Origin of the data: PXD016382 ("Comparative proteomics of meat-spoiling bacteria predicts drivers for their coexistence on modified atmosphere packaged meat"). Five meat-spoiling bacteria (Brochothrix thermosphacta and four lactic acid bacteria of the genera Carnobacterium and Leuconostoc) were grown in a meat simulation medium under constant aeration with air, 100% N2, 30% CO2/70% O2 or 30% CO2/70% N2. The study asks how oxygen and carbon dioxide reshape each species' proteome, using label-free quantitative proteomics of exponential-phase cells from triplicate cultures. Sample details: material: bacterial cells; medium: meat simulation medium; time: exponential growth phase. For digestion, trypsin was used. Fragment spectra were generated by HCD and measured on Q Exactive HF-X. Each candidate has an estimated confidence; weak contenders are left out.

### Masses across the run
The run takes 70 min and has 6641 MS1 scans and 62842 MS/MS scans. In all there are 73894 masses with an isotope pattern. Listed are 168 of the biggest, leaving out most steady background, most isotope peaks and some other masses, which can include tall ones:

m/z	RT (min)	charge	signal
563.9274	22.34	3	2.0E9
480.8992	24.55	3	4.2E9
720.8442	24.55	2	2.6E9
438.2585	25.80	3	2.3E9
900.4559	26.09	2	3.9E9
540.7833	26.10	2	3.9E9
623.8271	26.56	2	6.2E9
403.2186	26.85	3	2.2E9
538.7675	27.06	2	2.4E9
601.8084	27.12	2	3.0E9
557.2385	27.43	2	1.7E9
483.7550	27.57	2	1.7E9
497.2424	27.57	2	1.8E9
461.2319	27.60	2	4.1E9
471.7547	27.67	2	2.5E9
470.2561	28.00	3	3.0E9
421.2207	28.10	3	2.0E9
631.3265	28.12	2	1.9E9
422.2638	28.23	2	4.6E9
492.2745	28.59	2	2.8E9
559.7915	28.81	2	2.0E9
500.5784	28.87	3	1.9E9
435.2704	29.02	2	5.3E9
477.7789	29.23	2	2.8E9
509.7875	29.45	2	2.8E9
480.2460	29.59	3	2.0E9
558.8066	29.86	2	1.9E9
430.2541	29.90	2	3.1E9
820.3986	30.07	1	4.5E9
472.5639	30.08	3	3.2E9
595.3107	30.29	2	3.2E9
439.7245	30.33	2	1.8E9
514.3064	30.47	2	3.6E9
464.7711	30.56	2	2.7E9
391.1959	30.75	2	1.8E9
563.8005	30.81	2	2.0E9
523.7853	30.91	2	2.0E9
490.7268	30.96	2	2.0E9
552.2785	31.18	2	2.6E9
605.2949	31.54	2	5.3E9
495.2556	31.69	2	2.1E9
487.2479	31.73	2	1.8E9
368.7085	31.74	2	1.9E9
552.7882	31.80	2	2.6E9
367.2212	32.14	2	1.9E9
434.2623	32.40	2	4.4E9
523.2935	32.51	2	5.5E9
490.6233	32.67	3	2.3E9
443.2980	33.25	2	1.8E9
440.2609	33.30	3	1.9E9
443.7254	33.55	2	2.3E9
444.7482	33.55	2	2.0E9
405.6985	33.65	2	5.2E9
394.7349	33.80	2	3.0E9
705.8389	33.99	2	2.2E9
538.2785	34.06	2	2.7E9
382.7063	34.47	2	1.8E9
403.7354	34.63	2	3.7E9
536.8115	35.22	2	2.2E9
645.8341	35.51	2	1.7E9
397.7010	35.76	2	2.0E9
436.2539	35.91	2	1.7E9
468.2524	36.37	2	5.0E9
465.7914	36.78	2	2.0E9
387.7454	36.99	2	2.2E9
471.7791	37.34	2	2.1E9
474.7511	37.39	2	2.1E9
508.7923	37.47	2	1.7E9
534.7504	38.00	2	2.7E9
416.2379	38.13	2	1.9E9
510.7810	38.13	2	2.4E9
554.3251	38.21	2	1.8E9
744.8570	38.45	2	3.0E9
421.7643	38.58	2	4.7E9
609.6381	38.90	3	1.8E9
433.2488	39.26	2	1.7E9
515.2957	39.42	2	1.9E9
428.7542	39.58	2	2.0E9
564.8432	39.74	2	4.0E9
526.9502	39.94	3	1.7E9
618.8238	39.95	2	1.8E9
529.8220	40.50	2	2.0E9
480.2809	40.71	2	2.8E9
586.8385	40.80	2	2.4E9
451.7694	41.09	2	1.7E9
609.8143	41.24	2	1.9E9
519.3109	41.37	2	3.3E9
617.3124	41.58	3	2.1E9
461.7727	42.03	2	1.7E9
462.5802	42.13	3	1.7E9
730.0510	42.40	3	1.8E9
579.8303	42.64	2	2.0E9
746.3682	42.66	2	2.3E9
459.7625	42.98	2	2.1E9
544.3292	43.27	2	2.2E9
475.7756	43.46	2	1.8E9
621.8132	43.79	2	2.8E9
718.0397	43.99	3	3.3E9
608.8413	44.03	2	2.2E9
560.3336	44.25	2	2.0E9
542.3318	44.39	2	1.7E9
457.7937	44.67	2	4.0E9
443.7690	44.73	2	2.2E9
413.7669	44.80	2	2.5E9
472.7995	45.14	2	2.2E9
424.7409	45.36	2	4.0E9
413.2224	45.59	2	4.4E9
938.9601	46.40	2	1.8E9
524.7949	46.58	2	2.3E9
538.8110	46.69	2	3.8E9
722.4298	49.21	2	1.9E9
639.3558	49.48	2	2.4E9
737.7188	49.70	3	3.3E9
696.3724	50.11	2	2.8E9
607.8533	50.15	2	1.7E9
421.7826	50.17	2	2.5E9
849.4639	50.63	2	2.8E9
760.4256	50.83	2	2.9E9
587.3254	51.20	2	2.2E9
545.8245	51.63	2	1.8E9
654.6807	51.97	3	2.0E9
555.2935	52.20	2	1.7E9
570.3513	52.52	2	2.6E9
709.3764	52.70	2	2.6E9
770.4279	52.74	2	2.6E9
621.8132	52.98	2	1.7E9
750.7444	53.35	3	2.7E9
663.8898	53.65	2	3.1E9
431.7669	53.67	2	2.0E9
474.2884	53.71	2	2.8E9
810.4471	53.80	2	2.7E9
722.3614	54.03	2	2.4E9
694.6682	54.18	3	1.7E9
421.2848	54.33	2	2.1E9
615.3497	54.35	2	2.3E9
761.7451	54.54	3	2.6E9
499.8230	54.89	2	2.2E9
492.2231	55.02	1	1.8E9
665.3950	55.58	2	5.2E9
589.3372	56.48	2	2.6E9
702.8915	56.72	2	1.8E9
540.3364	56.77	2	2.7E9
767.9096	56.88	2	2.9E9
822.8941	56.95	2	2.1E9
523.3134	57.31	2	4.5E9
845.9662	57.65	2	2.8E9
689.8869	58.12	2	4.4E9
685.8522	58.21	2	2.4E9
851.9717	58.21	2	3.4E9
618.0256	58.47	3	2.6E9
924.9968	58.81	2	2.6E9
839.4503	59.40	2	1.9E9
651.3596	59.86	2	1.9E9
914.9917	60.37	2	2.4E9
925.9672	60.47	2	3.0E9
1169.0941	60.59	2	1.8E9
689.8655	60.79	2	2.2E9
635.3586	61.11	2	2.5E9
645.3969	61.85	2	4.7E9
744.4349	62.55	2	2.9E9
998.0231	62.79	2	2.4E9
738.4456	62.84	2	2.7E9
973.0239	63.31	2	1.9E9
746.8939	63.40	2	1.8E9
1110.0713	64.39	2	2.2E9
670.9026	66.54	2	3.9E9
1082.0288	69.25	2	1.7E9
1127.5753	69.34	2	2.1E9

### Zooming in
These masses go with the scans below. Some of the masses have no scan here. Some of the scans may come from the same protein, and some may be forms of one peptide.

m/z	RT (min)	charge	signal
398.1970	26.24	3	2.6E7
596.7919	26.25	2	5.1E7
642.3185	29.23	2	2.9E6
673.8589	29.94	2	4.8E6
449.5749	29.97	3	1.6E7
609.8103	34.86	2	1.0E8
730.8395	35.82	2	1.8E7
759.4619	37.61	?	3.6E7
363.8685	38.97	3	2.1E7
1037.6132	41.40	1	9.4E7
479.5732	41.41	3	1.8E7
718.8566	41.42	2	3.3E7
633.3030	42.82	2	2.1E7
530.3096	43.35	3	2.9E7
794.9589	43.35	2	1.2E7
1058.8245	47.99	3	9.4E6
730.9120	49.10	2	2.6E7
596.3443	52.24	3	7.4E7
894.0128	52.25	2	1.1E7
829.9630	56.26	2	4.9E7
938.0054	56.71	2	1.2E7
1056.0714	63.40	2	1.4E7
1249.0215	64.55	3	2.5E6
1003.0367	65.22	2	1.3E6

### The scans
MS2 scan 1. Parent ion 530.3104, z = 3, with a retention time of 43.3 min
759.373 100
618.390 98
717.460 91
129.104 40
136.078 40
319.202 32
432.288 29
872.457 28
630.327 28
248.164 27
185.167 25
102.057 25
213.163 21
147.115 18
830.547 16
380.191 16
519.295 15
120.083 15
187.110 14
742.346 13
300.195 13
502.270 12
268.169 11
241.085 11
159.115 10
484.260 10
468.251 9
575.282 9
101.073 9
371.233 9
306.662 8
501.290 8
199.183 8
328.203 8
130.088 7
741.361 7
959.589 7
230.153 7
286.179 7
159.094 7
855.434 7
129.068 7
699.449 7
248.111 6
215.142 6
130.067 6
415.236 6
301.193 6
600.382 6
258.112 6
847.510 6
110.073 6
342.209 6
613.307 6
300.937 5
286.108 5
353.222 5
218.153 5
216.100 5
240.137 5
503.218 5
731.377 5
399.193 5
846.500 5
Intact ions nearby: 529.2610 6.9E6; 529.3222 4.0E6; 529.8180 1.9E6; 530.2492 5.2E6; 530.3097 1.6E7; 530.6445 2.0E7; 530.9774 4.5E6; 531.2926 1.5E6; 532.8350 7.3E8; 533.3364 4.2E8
Peak annotations:
imm. Q	101.073
imm. E	102.057
b2-18(2+)	120.083
y1-18	129.104
y1-17	130.088
y1	147.115
int(VS-28)	159.115
int(IV-28)	185.167
int(VS)	187.110
int(IV)	213.163
int(SQ)	216.100
y2-18	230.153
b2-17	240.137
y2	248.164
int(QE)	258.112
int(VSV-18)	268.169
int(VSV)	286.179
int(IVS)	300.195
y3-18	301.193
b6-18(2+)	306.662
y3	319.202
b3	328.203
int(EIV)	342.209
int(SVLA)	371.233
b7(2+)	380.191
b4	415.236
y4	432.288
b5-18	484.260
b5	502.270
y6-18	600.382
b6-17	613.307
y6	618.390
b6	630.327
y7-18	699.449
y7	717.460
a7	731.377
b7-18	741.361
b7-17	742.346
b7	759.373
y8	830.547
b8-17	855.434
b8	872.457
y9	959.589
Leading candidate: KQASSQEIVSVLATK 0.99
Protein: CopY/TcrY family copper transport repressor (RAK27_05980, A0AAW9JX34)

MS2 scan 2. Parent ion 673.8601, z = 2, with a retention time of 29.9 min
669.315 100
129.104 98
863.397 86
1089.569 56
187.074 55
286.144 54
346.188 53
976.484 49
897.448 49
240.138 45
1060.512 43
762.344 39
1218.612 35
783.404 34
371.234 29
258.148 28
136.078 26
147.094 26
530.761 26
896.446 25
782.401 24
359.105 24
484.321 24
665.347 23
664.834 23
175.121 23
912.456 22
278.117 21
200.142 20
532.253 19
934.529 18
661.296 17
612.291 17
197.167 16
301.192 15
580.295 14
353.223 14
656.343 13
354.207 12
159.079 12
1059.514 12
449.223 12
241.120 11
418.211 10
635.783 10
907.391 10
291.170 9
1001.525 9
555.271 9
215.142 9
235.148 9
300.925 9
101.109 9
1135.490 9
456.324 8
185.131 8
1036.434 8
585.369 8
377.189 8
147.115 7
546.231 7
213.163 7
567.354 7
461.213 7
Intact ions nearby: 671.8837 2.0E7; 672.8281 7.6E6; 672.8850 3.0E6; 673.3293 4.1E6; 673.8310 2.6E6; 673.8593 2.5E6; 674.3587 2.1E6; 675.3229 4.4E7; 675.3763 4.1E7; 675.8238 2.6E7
Peak annotations:
a1	101.109
int(AD-28)	159.079
y1	175.121
int(AD)	187.074
int(LT)	215.142
b2-18	240.138
b2-17	241.120
b2	258.148
y3	346.188
b3-18	353.223
b3-17	354.207
b3	371.234
a4	456.324
y4	461.213
b4	484.321
y5	532.253
b5-18	567.354
b5	585.369
y6	661.296
prec-17(2+)	665.347
y7	762.344
y8	863.397
y9	976.484
b9	1001.525
y10	1089.569
y11	1218.612
Leading candidate: KELLTTEADGNR 0.99
Protein: CopY/TcrY family copper transport repressor (RAK27_05980, A0AAW9JX34)

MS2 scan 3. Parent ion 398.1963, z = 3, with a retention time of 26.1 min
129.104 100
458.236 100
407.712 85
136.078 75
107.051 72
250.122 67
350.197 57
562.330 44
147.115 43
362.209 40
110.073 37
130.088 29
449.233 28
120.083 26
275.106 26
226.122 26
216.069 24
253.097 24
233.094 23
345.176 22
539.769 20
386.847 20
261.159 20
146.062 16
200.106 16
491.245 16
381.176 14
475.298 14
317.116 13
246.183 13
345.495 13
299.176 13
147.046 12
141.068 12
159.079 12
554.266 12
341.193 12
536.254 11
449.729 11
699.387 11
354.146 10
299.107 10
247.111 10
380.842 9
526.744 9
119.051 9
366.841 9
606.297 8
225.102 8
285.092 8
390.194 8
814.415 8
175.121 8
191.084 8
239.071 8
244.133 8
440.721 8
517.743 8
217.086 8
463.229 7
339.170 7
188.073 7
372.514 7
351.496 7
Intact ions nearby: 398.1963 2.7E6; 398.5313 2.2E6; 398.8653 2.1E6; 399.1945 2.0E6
Peak annotations:
imm. H	110.073
y1-18	129.104
y1-17	130.088
imm. Y	136.078
y1	147.115
int(TD)	217.086
int(HS)	225.102
y2-17	244.133
a2	250.122
int(DH)	253.097
y2	261.159
y6-18(2+)	341.193
y6(2+)	350.197
int(TDH)	354.146
y3	362.209
y7(2+)	407.712
y8-18(2+)	449.233
y8(2+)	458.236
y4	475.298
y9(2+)	539.769
y5	562.330
y6	699.387
y7	814.415
Leading candidate: NYTDHSLTNK 0.99
Protein: DNA topoisomerase (RAK27_06545, A0AAW9JPC2)

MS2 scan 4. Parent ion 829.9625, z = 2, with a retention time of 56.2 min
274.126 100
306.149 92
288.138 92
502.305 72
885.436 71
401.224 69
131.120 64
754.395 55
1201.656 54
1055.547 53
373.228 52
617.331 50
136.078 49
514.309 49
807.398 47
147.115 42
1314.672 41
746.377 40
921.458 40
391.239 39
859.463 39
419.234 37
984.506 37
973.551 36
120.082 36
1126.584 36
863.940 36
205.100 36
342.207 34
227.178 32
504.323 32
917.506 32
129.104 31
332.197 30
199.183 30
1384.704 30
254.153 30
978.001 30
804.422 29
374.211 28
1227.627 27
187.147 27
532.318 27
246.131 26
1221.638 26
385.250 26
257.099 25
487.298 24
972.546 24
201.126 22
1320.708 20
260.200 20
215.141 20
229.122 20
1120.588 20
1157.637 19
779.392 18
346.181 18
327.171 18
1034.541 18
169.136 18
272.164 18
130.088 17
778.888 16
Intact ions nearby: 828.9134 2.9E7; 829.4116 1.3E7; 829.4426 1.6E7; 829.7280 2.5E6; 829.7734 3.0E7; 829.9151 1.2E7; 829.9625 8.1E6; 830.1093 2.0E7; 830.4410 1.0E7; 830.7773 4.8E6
Peak annotations:
a2	129.104
y1-17	130.088
y1	147.115
b4-18	327.171
y7	804.422
y8	917.506
y11	1201.656
Leading candidate: VGSTIGNLIEEAQLSK 0.90
Protein: CopY/TcrY family copper transport repressor (RAK27_05980, A0AAW9JX34)

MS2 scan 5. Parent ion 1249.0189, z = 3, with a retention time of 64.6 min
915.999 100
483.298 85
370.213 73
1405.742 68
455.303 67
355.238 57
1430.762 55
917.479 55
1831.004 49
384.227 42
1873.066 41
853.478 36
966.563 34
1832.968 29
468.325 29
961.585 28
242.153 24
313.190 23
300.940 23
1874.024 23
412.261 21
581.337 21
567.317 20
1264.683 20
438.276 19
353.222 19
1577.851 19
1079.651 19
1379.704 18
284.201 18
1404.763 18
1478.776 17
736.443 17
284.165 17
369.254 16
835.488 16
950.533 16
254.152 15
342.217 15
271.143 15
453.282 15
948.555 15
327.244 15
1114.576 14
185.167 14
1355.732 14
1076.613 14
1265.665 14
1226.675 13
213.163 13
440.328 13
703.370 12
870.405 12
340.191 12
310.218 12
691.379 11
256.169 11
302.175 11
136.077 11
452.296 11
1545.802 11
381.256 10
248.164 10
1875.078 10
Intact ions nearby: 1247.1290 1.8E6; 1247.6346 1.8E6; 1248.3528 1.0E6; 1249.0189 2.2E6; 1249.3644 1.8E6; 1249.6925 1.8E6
Peak annotations: nothing assigned
Leading candidate: unknown

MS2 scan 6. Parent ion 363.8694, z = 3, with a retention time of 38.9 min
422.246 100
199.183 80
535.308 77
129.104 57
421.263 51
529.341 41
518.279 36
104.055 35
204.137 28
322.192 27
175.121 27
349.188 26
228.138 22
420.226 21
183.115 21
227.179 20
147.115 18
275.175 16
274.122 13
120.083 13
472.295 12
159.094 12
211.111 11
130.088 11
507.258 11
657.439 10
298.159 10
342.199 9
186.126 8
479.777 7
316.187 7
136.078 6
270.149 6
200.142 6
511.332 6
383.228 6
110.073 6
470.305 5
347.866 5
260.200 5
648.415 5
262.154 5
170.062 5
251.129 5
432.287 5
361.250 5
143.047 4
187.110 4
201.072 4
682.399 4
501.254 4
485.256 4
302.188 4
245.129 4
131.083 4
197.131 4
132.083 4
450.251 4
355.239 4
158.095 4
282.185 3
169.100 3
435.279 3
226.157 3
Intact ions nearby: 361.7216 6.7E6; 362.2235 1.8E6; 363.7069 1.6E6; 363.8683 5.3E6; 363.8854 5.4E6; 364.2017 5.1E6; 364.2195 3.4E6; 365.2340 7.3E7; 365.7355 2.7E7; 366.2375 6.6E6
Peak annotations:
imm. M	104.055
y1-18	129.104
y1-17	130.088
y1	147.115
imm. W	159.094
y2	260.200
y3	361.250
y4	432.287
y8(2+)	479.777
y5-18	511.332
y5	529.341
y6	657.439
Leading candidate: MDWKPATIK 0.99
Protein: CopY/TcrY family copper transport repressor (RAK27_05980, A0AAW9JX34)

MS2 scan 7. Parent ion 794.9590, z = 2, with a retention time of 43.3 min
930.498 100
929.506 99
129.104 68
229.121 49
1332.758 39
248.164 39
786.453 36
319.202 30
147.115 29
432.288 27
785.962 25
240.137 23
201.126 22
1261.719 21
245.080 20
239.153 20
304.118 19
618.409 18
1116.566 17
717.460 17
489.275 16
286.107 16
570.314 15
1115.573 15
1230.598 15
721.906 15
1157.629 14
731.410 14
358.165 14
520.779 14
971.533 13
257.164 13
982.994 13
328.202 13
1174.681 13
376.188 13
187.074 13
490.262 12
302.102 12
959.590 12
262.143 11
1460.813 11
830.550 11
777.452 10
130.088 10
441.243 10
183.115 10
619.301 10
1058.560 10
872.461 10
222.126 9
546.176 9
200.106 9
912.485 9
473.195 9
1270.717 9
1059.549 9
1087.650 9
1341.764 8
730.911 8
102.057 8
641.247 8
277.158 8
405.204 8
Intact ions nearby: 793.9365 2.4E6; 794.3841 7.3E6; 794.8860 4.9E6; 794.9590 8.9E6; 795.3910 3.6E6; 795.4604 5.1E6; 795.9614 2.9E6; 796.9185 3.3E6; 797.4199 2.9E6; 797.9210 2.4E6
Same neutral mass as scan 1, in a different charge state and at about the same time. Recurring here: scan 1's b8, y1, y2, y3, y4, y7, y8 and y9.
Peak annotations:
imm. E	102.057
y1-18	129.104
y1-17	130.088
y1	147.115
b2-18	239.153
b2-17	240.137
y2	248.164
b2	257.164
y3	319.202
b3	328.202
y4	432.288
b10-18(2+)	520.779
b11-18(2+)	570.314
y7	717.460
b14(2+)	721.906
y14(2+)	730.911
y14(2+) iso1	731.410
prec-18(2+)	785.962
prec-17(2+)	786.453
y8	830.550
b8	872.461
y9	959.590
b9	971.533
b10	1058.560
y10	1087.650
b11	1157.629
y11	1174.681
y12	1261.719
b12	1270.717
y13	1332.758
b13	1341.764
y14	1460.813
Leading candidate: KQASSQEIVSVLATK 0.99
Protein: CopY/TcrY family copper transport repressor (RAK27_05980, A0AAW9JX34)

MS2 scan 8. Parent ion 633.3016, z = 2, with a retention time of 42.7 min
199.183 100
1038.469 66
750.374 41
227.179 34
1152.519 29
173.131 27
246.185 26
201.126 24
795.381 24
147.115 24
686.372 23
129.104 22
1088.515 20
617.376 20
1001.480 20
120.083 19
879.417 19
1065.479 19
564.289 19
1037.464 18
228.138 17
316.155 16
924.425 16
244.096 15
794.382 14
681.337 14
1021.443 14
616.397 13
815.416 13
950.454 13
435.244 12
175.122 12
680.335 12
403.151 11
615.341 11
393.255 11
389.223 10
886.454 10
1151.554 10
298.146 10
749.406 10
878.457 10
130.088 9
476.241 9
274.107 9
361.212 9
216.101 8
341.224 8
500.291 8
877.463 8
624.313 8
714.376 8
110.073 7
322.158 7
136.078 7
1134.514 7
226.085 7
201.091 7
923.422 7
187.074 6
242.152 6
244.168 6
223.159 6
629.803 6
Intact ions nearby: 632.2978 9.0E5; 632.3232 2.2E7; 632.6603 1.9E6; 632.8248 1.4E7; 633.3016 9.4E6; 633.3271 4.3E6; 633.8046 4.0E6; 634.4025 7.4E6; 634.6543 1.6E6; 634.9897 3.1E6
Peak annotations:
a2	173.131
y1	175.122
b2	201.126
int(SDA)	274.107
b3-18	298.146
b3	316.155
y2	322.158
int(SDAE)	403.151
y3	435.244
y4-64	500.291
y4	564.289
y5-64	686.372
y5	750.374
y6-64	815.416
y6	879.417
y7-64	886.454
y7	950.454
y8-64	1001.480
y8	1065.479
y9-64	1088.515
y9-18	1134.514
y9	1152.519
Leading candidate: ISDAEWEIM[+15.9949]R 0.99
Protein: CopY/TcrY family copper transport repressor (RAK27_05980, A0AAW9JX34)
Probably co-isolated: LLNENGFDDVK (2+, m/z 632.32): y1 147.115, b2 227.179, y2 246.185, b3 341.224, y3 361.212, y4 476.241, y6 680.335, y7 794.382, y8 923.422, y9 1037.464

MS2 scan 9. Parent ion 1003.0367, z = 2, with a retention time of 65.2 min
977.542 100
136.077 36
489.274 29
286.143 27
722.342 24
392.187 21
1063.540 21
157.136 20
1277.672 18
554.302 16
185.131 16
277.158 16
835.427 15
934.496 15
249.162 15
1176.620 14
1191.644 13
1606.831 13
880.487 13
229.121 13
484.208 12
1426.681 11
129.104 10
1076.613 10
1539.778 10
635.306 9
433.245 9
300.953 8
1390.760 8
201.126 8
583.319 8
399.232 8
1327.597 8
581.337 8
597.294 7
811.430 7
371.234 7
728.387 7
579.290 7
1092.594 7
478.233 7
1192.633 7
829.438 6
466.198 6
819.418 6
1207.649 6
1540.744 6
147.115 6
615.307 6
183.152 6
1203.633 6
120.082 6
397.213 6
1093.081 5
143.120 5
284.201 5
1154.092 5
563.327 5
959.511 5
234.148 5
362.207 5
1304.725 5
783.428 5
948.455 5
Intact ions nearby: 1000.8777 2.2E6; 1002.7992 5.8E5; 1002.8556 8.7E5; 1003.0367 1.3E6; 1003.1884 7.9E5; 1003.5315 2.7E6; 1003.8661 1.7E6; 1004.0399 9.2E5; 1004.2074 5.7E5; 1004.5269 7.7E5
Peak annotations:
y1-18	129.104
y1	147.115
a2	201.126
b2	229.121
int(LGI)	284.201
b3	286.143
y4	362.207
a4	371.234
b4	399.232
y5	433.245
b6-18	597.294
b6	615.307
y7	635.306
y8	722.342
b7	728.387
b8-18	811.430
b8	829.438
y9	835.427
y10	934.496
y11	1063.540
y12	1176.620
y13	1277.672
y14	1390.760
y16	1606.831
Leading candidate: DLGISELTLEVLSSDAGSAK 0.99
Protein: Peptide ABC transporter substrate-binding protein (RAK27_16195, A0AAW9JY06)

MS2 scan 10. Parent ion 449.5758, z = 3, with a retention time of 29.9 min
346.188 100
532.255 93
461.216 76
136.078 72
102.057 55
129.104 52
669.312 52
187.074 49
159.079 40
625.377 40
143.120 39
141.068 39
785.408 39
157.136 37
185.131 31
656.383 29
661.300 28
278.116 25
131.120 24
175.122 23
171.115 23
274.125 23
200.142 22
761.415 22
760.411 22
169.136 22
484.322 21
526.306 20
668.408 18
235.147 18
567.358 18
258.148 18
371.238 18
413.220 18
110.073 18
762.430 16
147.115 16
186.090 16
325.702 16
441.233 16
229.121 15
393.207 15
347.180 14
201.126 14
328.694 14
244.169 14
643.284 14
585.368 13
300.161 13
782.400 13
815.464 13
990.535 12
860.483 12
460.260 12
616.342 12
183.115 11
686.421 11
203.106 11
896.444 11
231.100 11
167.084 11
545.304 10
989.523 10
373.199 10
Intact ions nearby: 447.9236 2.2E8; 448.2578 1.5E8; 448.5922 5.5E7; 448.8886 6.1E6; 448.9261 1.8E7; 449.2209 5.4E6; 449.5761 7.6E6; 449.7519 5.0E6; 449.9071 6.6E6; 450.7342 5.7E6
Same neutral mass as scan 2, in a different charge state and at about the same time. Recurring here: that scan's b3, b4, b5, y1, y3, y4, y5 and y6.
Peak annotations:
imm. E	102.057
y1	175.122
b2	258.148
y3	346.188
b3	371.238
y4	461.216
b4	484.322
y5	532.255
b5-18	567.358
b5	585.368
y6-18	643.284
y6	661.300
b6-18	668.408
b6	686.421
b7	815.464
Leading candidate: KELLTTEADGNR 0.99
Protein: CopY/TcrY family copper transport repressor (RAK27_05980, A0AAW9JX34)
Probably co-isolated: LC[+57.0215]VLHEK (2+, m/z 449.75): y1 147.115, b2 274.125, b3 373.199, y3 413.220, y4 526.306, y5 625.377, y6 785.408

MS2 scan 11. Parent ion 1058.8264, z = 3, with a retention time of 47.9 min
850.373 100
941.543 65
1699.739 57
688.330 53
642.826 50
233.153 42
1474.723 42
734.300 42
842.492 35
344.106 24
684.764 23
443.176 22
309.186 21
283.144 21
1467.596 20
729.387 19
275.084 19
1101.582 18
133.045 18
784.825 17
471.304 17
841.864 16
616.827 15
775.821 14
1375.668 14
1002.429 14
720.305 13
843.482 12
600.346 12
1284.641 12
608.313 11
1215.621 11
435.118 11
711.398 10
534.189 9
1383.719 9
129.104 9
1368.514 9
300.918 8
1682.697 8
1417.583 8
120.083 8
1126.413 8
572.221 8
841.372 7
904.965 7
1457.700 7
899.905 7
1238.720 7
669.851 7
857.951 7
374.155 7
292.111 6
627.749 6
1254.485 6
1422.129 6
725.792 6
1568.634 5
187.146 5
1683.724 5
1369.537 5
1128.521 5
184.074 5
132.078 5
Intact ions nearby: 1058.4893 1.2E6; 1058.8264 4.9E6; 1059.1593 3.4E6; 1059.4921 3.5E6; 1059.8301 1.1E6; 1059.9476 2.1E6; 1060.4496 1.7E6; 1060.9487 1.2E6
Peak annotations:
imm. C(cam)	133.045
y2	233.153
int(VC[+57.0215]N)	374.155
int(C[+57.0215]NC[+57.0215])	435.118
b5	471.304
int(VC[+57.0215]NC[+57.0215])	534.189
b6	600.346
b11(2+)	608.313
b12(2+)	688.330
b7	729.387
b9	941.543
b10	1101.582
b11	1215.621
b24(2+)	1422.129
b13-17	1457.700
b13	1474.723
y14-17	1683.724
Leading candidate: KATAVEEIVC[+57.0215]NC[+57.0215]VPGQ[+0.9840]C[+57.0215]EC[+57.0215]KEHQNVTI 0.45; or KATAVEEIVC[+57.0215]NC[+57.0215]VPGQC[+57.0215]EC[+57.0215]KEHQN[+0.9840]VTI 0.35; or KATAVEEIVC[+57.0215]NC[+57.0215]VPGQC[+57.0215]EC[+57.0215]KEHQ[+0.9840]NVTI 0.10
Protein: CopY/TcrY family copper transport repressor (RAK27_05980, A0AAW9JX34)

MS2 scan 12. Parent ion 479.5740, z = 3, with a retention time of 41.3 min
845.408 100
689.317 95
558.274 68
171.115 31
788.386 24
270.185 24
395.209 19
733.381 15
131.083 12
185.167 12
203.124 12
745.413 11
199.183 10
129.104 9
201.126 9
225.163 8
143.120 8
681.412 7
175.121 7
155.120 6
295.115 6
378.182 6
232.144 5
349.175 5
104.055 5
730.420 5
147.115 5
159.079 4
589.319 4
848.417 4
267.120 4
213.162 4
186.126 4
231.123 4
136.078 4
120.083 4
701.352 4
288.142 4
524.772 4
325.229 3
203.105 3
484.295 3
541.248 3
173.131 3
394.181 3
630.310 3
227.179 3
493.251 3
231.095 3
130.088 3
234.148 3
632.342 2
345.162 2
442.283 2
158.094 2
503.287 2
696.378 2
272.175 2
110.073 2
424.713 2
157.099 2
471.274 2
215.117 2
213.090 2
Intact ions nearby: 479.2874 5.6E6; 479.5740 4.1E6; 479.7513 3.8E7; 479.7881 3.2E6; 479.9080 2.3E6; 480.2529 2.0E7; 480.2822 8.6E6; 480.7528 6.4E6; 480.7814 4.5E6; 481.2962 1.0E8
Peak annotations:
imm. H	110.073
imm. F	120.083
y1-18	129.104
y1-17	130.088
a2	131.083
y1	147.115
b2	159.079
y2	234.148
y3	394.181
y7(2+)	424.713
y4	493.251
y9(2+)	524.772
y5	630.310
y6	701.352
y7	848.417
Leading candidate: SATESLFAHVC[+57.0215]SK 0.90
Protein: CopY/TcrY family copper transport repressor (RAK27_05980, A0AAW9JX34)
Probably co-isolated: IGVMYYGR (2+, m/z 479.75): b2 171.115, y1 175.121, y2 232.144, b3 270.185, y3 395.209, y4 558.274, y5 689.317, y6 788.386, y7 845.408

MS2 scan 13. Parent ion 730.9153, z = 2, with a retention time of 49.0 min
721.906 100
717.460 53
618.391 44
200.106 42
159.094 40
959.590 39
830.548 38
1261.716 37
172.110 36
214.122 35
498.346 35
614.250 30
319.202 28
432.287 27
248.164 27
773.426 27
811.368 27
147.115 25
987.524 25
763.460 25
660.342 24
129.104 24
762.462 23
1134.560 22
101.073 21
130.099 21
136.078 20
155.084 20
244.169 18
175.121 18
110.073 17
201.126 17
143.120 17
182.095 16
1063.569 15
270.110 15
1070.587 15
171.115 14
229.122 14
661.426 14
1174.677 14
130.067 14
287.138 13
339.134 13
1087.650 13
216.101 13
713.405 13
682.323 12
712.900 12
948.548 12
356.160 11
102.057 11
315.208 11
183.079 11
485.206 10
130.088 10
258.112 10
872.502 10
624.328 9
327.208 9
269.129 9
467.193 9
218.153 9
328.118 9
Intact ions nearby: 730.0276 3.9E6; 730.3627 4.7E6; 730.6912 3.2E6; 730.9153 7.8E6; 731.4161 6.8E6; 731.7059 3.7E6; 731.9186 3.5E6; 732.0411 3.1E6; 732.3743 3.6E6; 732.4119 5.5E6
Relative to scan 7, this peptide measures about 128.09 Da lighter. The peaks in common include scan 7's y3, y4, y7, y8, y9, y10, y11 and y12.
Peak annotations:
a1	101.073
imm. E	102.057
y1-18	129.104
y1-17	130.088
y1	147.115
a2	172.110
b2-18	182.095
b2-17	183.079
b2	200.106
int(SQ)	216.101
y2	248.164
int(QE)	258.112
b3-18	269.129
b3-17	270.110
b3	287.138
y3	319.202
b4-18	356.160
y4	432.287
b5-17	485.206
b6-17	614.250
y6	618.391
y7	717.460
prec-18(2+)	721.906
y8	830.548
y9	959.590
y10	1087.650
y11	1174.677
y12	1261.716
Leading candidate: QASSQEIVSVLATK 0.99
Protein: CopY/TcrY family copper transport repressor (RAK27_05980, A0AAW9JX34)
Probably co-isolated: GGVIM[+15.9949]DVINAEQAK (2+, m/z 730.88): b3 214.122, y2 218.153, b4 327.208, y6 660.342, y7 773.426, y9 987.524, y10 1134.560

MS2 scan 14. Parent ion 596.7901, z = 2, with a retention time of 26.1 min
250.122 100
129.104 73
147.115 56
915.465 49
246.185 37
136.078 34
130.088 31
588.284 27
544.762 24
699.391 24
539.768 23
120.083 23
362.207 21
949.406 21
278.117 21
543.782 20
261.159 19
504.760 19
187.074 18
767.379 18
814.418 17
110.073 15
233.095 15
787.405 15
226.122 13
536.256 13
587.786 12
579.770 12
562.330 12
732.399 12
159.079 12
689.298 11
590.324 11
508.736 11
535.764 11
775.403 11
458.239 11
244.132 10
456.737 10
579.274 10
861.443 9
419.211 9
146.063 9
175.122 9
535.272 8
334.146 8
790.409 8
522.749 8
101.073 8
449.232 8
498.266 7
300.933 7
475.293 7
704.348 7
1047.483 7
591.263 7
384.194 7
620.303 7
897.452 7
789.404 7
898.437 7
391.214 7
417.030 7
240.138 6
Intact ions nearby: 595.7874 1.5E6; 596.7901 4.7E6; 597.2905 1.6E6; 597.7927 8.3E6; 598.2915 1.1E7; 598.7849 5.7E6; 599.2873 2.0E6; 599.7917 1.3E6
The same neutral mass as scan 3, in a different charge state and at about the same time. Shared peaks include scan 3's y2, y3, y4, y5, y6, y7, y8(2+) and y9(2+).
Peak annotations:
imm. H	110.073
y1-18	129.104
y1-17	130.088
imm. Y	136.078
y1	147.115
y2-17	244.132
a2	250.122
y2	261.159
b2	278.117
y3	362.207
y8-18(2+)	449.232
y8(2+)	458.239
y4	475.293
y9(2+)	539.768
y5	562.330
prec-18(2+)	587.786
prec-17(2+)	588.284
y6	699.391
y7	814.418
y8-18	897.452
y8-17	898.437
y8	915.465
Leading candidate: NYTDHSLTNK 0.99
Protein: DNA topoisomerase (RAK27_06545, A0AAW9JPC2)

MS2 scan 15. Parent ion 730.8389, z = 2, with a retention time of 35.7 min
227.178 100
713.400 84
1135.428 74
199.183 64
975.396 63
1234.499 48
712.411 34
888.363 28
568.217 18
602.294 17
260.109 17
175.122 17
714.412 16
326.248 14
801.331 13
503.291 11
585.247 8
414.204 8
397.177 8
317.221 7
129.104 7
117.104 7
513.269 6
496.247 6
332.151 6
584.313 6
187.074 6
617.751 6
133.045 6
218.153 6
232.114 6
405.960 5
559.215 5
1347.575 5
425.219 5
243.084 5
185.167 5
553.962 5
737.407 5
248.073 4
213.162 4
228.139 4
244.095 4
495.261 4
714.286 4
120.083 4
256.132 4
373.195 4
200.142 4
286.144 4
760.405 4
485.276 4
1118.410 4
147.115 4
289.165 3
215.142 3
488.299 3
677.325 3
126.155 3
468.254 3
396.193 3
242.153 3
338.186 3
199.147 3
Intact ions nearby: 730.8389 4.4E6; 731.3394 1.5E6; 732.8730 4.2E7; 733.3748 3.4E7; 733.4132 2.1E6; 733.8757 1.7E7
Peak annotations:
imm. C(cam)	133.045
y1	175.122
int(LV-28)	185.167
a2	199.183
int(LV)	213.162
b2	227.178
int(VC[+57.0215]-28)	232.114
int(C[+57.0215]S)	248.073
int(VC[+57.0215])	260.109
b3	326.248
y2	338.186
int(LVC[+57.0215])	373.195
y3	425.219
y9-18(2+)	559.215
y9(2+)	568.217
y4	585.247
y10(2+)	617.751
y6	801.331
y7	888.363
y8	975.396
y9-17	1118.410
y9	1135.428
y10	1234.499
y11	1347.575
Leading candidate: ILVC[+57.0215]SSSEC[+57.0215]SYR 0.99
Protein: DNA topoisomerase (RAK27_06545, A0AAW9JPC2)

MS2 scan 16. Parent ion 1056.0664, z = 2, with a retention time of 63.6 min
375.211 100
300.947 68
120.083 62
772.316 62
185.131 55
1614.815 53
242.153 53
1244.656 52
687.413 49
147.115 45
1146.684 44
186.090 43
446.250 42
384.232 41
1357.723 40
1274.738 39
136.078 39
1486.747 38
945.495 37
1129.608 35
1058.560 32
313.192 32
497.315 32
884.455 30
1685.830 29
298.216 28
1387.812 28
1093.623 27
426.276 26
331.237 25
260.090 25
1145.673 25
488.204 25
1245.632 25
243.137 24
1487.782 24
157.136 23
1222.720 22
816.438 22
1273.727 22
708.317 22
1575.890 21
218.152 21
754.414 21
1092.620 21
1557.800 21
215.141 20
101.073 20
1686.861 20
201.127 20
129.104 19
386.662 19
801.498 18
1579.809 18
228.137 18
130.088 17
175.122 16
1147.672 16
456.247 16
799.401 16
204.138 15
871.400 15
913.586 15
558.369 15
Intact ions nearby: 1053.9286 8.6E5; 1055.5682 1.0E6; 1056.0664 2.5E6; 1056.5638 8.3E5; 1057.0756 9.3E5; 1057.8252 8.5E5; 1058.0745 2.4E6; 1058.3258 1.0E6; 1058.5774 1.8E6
Peak annotations:
imm. Q	101.073
y1-18	129.104
y1-17	130.088
imm. Y	136.078
y1	147.115
b2	186.090
y2-17	201.127
y2	218.152
y3	331.237
y5	558.369
y6	687.413
y8	913.586
y10	1145.673
y10 iso1	1146.684
y12	1387.812
y14	1575.890
Leading candidate: ANYGESTLQ[+0.9840]TMLIEQVLAK as its M+1 isotope 0.55; or ANYGESTLQTMLIEQVLAK as its M+2 isotope 0.30
The extra dalton could be deamidation or an isotope peak.
Protein: Foldase protein PrsA (prsA, A0AAW9JVZ8)

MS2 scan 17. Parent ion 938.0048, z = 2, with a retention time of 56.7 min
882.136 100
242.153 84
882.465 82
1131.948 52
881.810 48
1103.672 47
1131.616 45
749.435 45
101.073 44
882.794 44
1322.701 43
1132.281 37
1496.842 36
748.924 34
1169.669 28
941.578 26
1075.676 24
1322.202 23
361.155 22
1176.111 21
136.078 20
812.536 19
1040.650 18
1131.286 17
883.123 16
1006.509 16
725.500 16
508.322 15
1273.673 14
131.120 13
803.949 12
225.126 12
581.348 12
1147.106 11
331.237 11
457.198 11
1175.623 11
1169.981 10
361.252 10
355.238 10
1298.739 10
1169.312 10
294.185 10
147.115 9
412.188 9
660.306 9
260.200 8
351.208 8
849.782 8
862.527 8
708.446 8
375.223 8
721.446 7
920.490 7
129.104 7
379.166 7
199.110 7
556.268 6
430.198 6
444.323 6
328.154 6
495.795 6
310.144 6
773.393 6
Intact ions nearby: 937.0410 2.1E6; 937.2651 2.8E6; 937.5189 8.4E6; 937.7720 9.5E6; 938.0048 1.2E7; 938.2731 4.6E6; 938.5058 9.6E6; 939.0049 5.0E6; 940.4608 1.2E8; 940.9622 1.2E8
Peak annotations:
imm. Q	101.073
y1-18	129.104
imm. Y	136.078
y1	147.115
y2	260.200
int(PTE-18)	310.144
int(PTE)	328.154
y3	331.237
b3-18	361.155
b3	379.166
y4	444.323
int(PTEE)	457.198
int(PTEEV)	556.268
y7	725.500
y14(2+)	748.924
y15-18(2+)	803.949
y8	812.536
y9	941.578
y10	1040.650
y12	1298.739
y14	1496.842
Leading candidate: YSQPTEEVESPLALALK 0.99
Protein: DNA topoisomerase (RAK27_06545, A0AAW9JPC2)

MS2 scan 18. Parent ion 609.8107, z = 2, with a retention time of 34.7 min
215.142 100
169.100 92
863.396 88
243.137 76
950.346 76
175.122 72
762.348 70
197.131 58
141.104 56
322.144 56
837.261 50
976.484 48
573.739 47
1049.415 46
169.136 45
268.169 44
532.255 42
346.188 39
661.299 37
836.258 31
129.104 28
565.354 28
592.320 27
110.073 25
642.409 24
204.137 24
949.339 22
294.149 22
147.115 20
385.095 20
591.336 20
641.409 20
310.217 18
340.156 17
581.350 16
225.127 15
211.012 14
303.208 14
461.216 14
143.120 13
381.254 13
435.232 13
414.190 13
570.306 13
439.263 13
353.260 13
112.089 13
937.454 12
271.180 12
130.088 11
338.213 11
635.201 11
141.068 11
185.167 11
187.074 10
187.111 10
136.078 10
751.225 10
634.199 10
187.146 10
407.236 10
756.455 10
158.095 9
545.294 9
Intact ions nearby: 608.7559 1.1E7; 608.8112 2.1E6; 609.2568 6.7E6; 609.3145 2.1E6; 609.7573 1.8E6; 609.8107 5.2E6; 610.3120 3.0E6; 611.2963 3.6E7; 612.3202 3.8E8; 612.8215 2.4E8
Relative to scan 10, the neutral mass is about 128.10 Da lighter. Recurring here: scan 10's y1, y3, y4, y5 and y6. Moved by the same mass: that scan's b3 to 243.137 (b2 here).
Peak annotations:
imm. R-17	112.089
y1-17	158.095
y1	175.122
a2	215.142
b2-18	225.127
b2	243.137
y6-18(2+)	322.144
b3-18	338.213
y3	346.188
b4-18	439.263
y4	461.216
y5	532.255
y6	661.299
y7	762.348
y8	863.396
y9	976.484
Leading candidate: ELLTTEADGNR 0.99
Protein: CopY/TcrY family copper transport repressor (RAK27_05980, A0AAW9JX34)

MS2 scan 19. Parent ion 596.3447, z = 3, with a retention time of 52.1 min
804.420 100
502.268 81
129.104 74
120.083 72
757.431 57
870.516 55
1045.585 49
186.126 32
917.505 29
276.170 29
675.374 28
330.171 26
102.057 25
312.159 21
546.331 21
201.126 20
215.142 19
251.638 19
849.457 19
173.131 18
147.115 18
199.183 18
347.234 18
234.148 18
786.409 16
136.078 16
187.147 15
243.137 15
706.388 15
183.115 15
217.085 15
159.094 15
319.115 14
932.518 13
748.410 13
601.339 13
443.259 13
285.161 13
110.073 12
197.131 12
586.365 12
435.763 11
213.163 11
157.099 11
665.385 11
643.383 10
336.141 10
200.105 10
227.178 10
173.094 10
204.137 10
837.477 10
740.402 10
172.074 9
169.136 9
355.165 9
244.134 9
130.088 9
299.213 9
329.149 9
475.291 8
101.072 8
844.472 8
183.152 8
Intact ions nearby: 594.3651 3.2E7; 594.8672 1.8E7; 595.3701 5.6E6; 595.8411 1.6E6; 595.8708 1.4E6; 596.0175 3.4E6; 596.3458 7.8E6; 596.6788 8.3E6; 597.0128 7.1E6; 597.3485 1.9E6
Relative to scan 4, this peptide measures about 128.10 Da heavier. The peaks in common include that scan's y1, y7 and y8.
Peak annotations:
imm. Q	101.072
imm. E	102.057
y1-18	129.104
y1-17	130.088
y1	147.115
y2	234.148
int(VGS)	244.134
int(IGN)	285.161
int(EAQ)	329.149
y3	347.234
b9(2+)	435.763
y4	475.291
y5	546.331
b6	586.365
b7	643.383
y6	675.374
b8-17	740.402
b8	757.431
y7-18	786.409
y7	804.420
b9	870.516
y8	917.505
Leading candidate: KVGSTIGNLIEEAQLSK 0.99
Protein: CopY/TcrY family copper transport repressor (RAK27_05980, A0AAW9JX34)

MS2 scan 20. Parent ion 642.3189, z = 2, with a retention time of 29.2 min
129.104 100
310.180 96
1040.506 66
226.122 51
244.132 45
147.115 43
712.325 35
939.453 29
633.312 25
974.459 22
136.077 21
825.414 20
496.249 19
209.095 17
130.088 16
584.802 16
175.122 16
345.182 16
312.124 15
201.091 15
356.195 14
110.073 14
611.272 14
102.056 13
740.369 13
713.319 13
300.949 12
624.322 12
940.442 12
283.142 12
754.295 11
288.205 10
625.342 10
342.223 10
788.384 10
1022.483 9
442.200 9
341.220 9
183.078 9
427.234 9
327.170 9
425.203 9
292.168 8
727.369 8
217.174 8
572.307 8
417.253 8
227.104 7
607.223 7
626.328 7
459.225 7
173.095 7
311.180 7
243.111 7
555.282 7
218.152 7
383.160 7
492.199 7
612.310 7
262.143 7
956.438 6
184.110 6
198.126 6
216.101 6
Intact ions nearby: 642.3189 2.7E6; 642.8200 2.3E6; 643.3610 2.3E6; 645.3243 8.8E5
Peak annotations:
y1-18	129.104
y1-17	130.088
imm. Y	136.077
y1	147.115
int(TN)	216.101
b2-18	226.122
b2-17	227.104
b2	244.132
y2-18	292.168
y2	310.180
b3-18	327.170
b3	345.182
y3	425.203
b4-17	442.200
b4	459.225
y4	496.249
b5-17	555.282
b5	572.307
y10(2+)	584.802
y5	611.272
prec-18(2+)	633.312
y6	712.325
b7	788.384
y7	825.414
y8	939.453
b9-18	956.438
b9	974.459
y9-18	1022.483
y9	1040.506
Leading candidate: DKTNLTDADYK 0.99
Protein: Foldase protein PrsA (prsA, A0AAW9JVZ8)

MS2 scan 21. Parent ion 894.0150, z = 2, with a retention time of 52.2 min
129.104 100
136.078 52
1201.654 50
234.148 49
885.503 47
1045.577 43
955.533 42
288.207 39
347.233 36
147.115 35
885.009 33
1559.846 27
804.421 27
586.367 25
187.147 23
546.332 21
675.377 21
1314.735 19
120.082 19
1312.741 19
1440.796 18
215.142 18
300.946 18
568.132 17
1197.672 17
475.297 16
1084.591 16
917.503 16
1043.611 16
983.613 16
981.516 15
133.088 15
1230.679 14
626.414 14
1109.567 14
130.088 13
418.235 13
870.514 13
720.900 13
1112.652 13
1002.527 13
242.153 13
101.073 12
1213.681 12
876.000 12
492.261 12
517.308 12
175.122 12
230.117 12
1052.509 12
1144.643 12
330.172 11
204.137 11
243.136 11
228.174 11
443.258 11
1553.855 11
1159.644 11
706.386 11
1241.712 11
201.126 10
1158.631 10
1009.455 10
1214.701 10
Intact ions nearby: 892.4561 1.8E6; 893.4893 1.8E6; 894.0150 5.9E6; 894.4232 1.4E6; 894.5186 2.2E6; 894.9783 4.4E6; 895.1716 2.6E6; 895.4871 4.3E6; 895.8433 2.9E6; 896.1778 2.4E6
The same neutral mass as scan 19, in a different charge state and at about the same time. The peaks in common include that scan's y1, y2, y3, y4, y5, y6, y7 and y8.
Peak annotations:
imm. Q	101.073
y1-18	129.104
y1-17	130.088
y1	147.115
int(TI-28)	187.147
int(LS)	201.126
int(TI)	215.142
b2	228.174
y2	234.148
int(QL)	242.153
int(IE)	243.136
y3	347.233
y4	475.297
y5	546.332
b6	586.367
y6	675.377
b14(2+)	720.900
y7	804.421
b9	870.514
prec-18(2+)	885.009
prec-17(2+)	885.503
y8	917.503
b10	983.613
b11	1112.652
y10	1144.643
y11	1201.654
b12	1241.712
b13	1312.741
y12	1314.735
b14	1440.796
b15	1553.855
y15	1559.846
Leading candidate: KVGSTIGNLIEEAQLSK 0.99
Protein: CopY/TcrY family copper transport repressor (RAK27_05980, A0AAW9JX34)

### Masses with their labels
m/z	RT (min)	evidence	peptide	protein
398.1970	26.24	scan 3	NYTDHSLTNK	DNA topoisomerase (A0AAW9JPC2)
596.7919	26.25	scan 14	NYTDHSLTNK	DNA topoisomerase (A0AAW9JPC2)
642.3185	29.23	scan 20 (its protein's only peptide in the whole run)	DKTNLTDADYK	prsA (rests on one peptide)
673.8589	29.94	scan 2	KELLTTEADGNR	CopY/TcrY family copper transport repressor (A0AAW9JX34)
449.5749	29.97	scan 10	KELLTTEADGNR	CopY/TcrY family copper transport repressor (A0AAW9JX34)
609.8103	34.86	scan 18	ELLTTEADGNR	CopY/TcrY family copper transport repressor (A0AAW9JX34)
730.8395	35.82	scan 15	ILVC[+57.0215]SSSEC[+57.0215]SYR	DNA topoisomerase (A0AAW9JPC2)
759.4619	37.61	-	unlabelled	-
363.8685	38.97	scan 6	MDWKPATIK	CopY/TcrY family copper transport repressor (A0AAW9JX34)
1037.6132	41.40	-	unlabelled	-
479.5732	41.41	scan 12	SATESLFAHVC[+57.0215]SK	CopY/TcrY family copper transport repressor (A0AAW9JX34)
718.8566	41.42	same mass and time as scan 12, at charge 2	SATESLFAHVC[+57.0215]SK	CopY/TcrY family copper transport repressor (A0AAW9JX34)
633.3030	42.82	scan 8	ISDAEWEIM[+15.9949]R	CopY/TcrY family copper transport repressor (A0AAW9JX34)
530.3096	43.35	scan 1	KQASSQEIVSVLATK	CopY/TcrY family copper transport repressor (A0AAW9JX34)
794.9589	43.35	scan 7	KQASSQEIVSVLATK	CopY/TcrY family copper transport repressor (A0AAW9JX34)
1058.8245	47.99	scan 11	KATAVEEIVC[+57.0215]NC[+57.0215]VPGQ[+0.9840]C[+57.0215]EC[+57.0215]KEHQNVTI (uncertain)	CopY/TcrY family copper transport repressor (A0AAW9JX34)
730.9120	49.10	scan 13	QASSQEIVSVLATK	CopY/TcrY family copper transport repressor (A0AAW9JX34)
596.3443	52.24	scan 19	KVGSTIGNLIEEAQLSK	CopY/TcrY family copper transport repressor (A0AAW9JX34)
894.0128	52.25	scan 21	KVGSTIGNLIEEAQLSK	CopY/TcrY family copper transport repressor (A0AAW9JX34)
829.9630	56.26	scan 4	VGSTIGNLIEEAQLSK	CopY/TcrY family copper transport repressor (A0AAW9JX34)
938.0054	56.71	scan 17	YSQPTEEVESPLALALK	DNA topoisomerase (A0AAW9JPC2)
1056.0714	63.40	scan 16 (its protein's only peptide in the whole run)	ANYGESTLQ[+0.9840]TMLIEQVLAK as its M+1 isotope (uncertain)	prsA (rests on one peptide)
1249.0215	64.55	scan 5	unlabelled	-
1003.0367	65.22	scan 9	DLGISELTLEVLSSDAGSAK	Peptide ABC transporter substrate-binding protein (A0AAW9JY06)

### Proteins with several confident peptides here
- Scans 1, 2, 4, 6, 7, 8, 10, 11, 12, 13, 18, 19 and 21: 10 peptides of CopY/TcrY family copper transport repressor (RAK27_05980, A0AAW9JX34). These scans cover residues 9-18, 24-47, 56-67, 82-111 and 125-151 of its 151 residues.
- Scans 3, 14, 15 and 17: 3 peptides of DNA topoisomerase (RAK27_06545, A0AAW9JPC2). These scans cover residues 568-577, 596-607 and 668-684 of its 692 residues.
- Scans 16 and 20: 2 peptides of Foldase protein PrsA (prsA, A0AAW9JVZ8). These scans cover residues 46-64 and 123-133 of its 318 residues.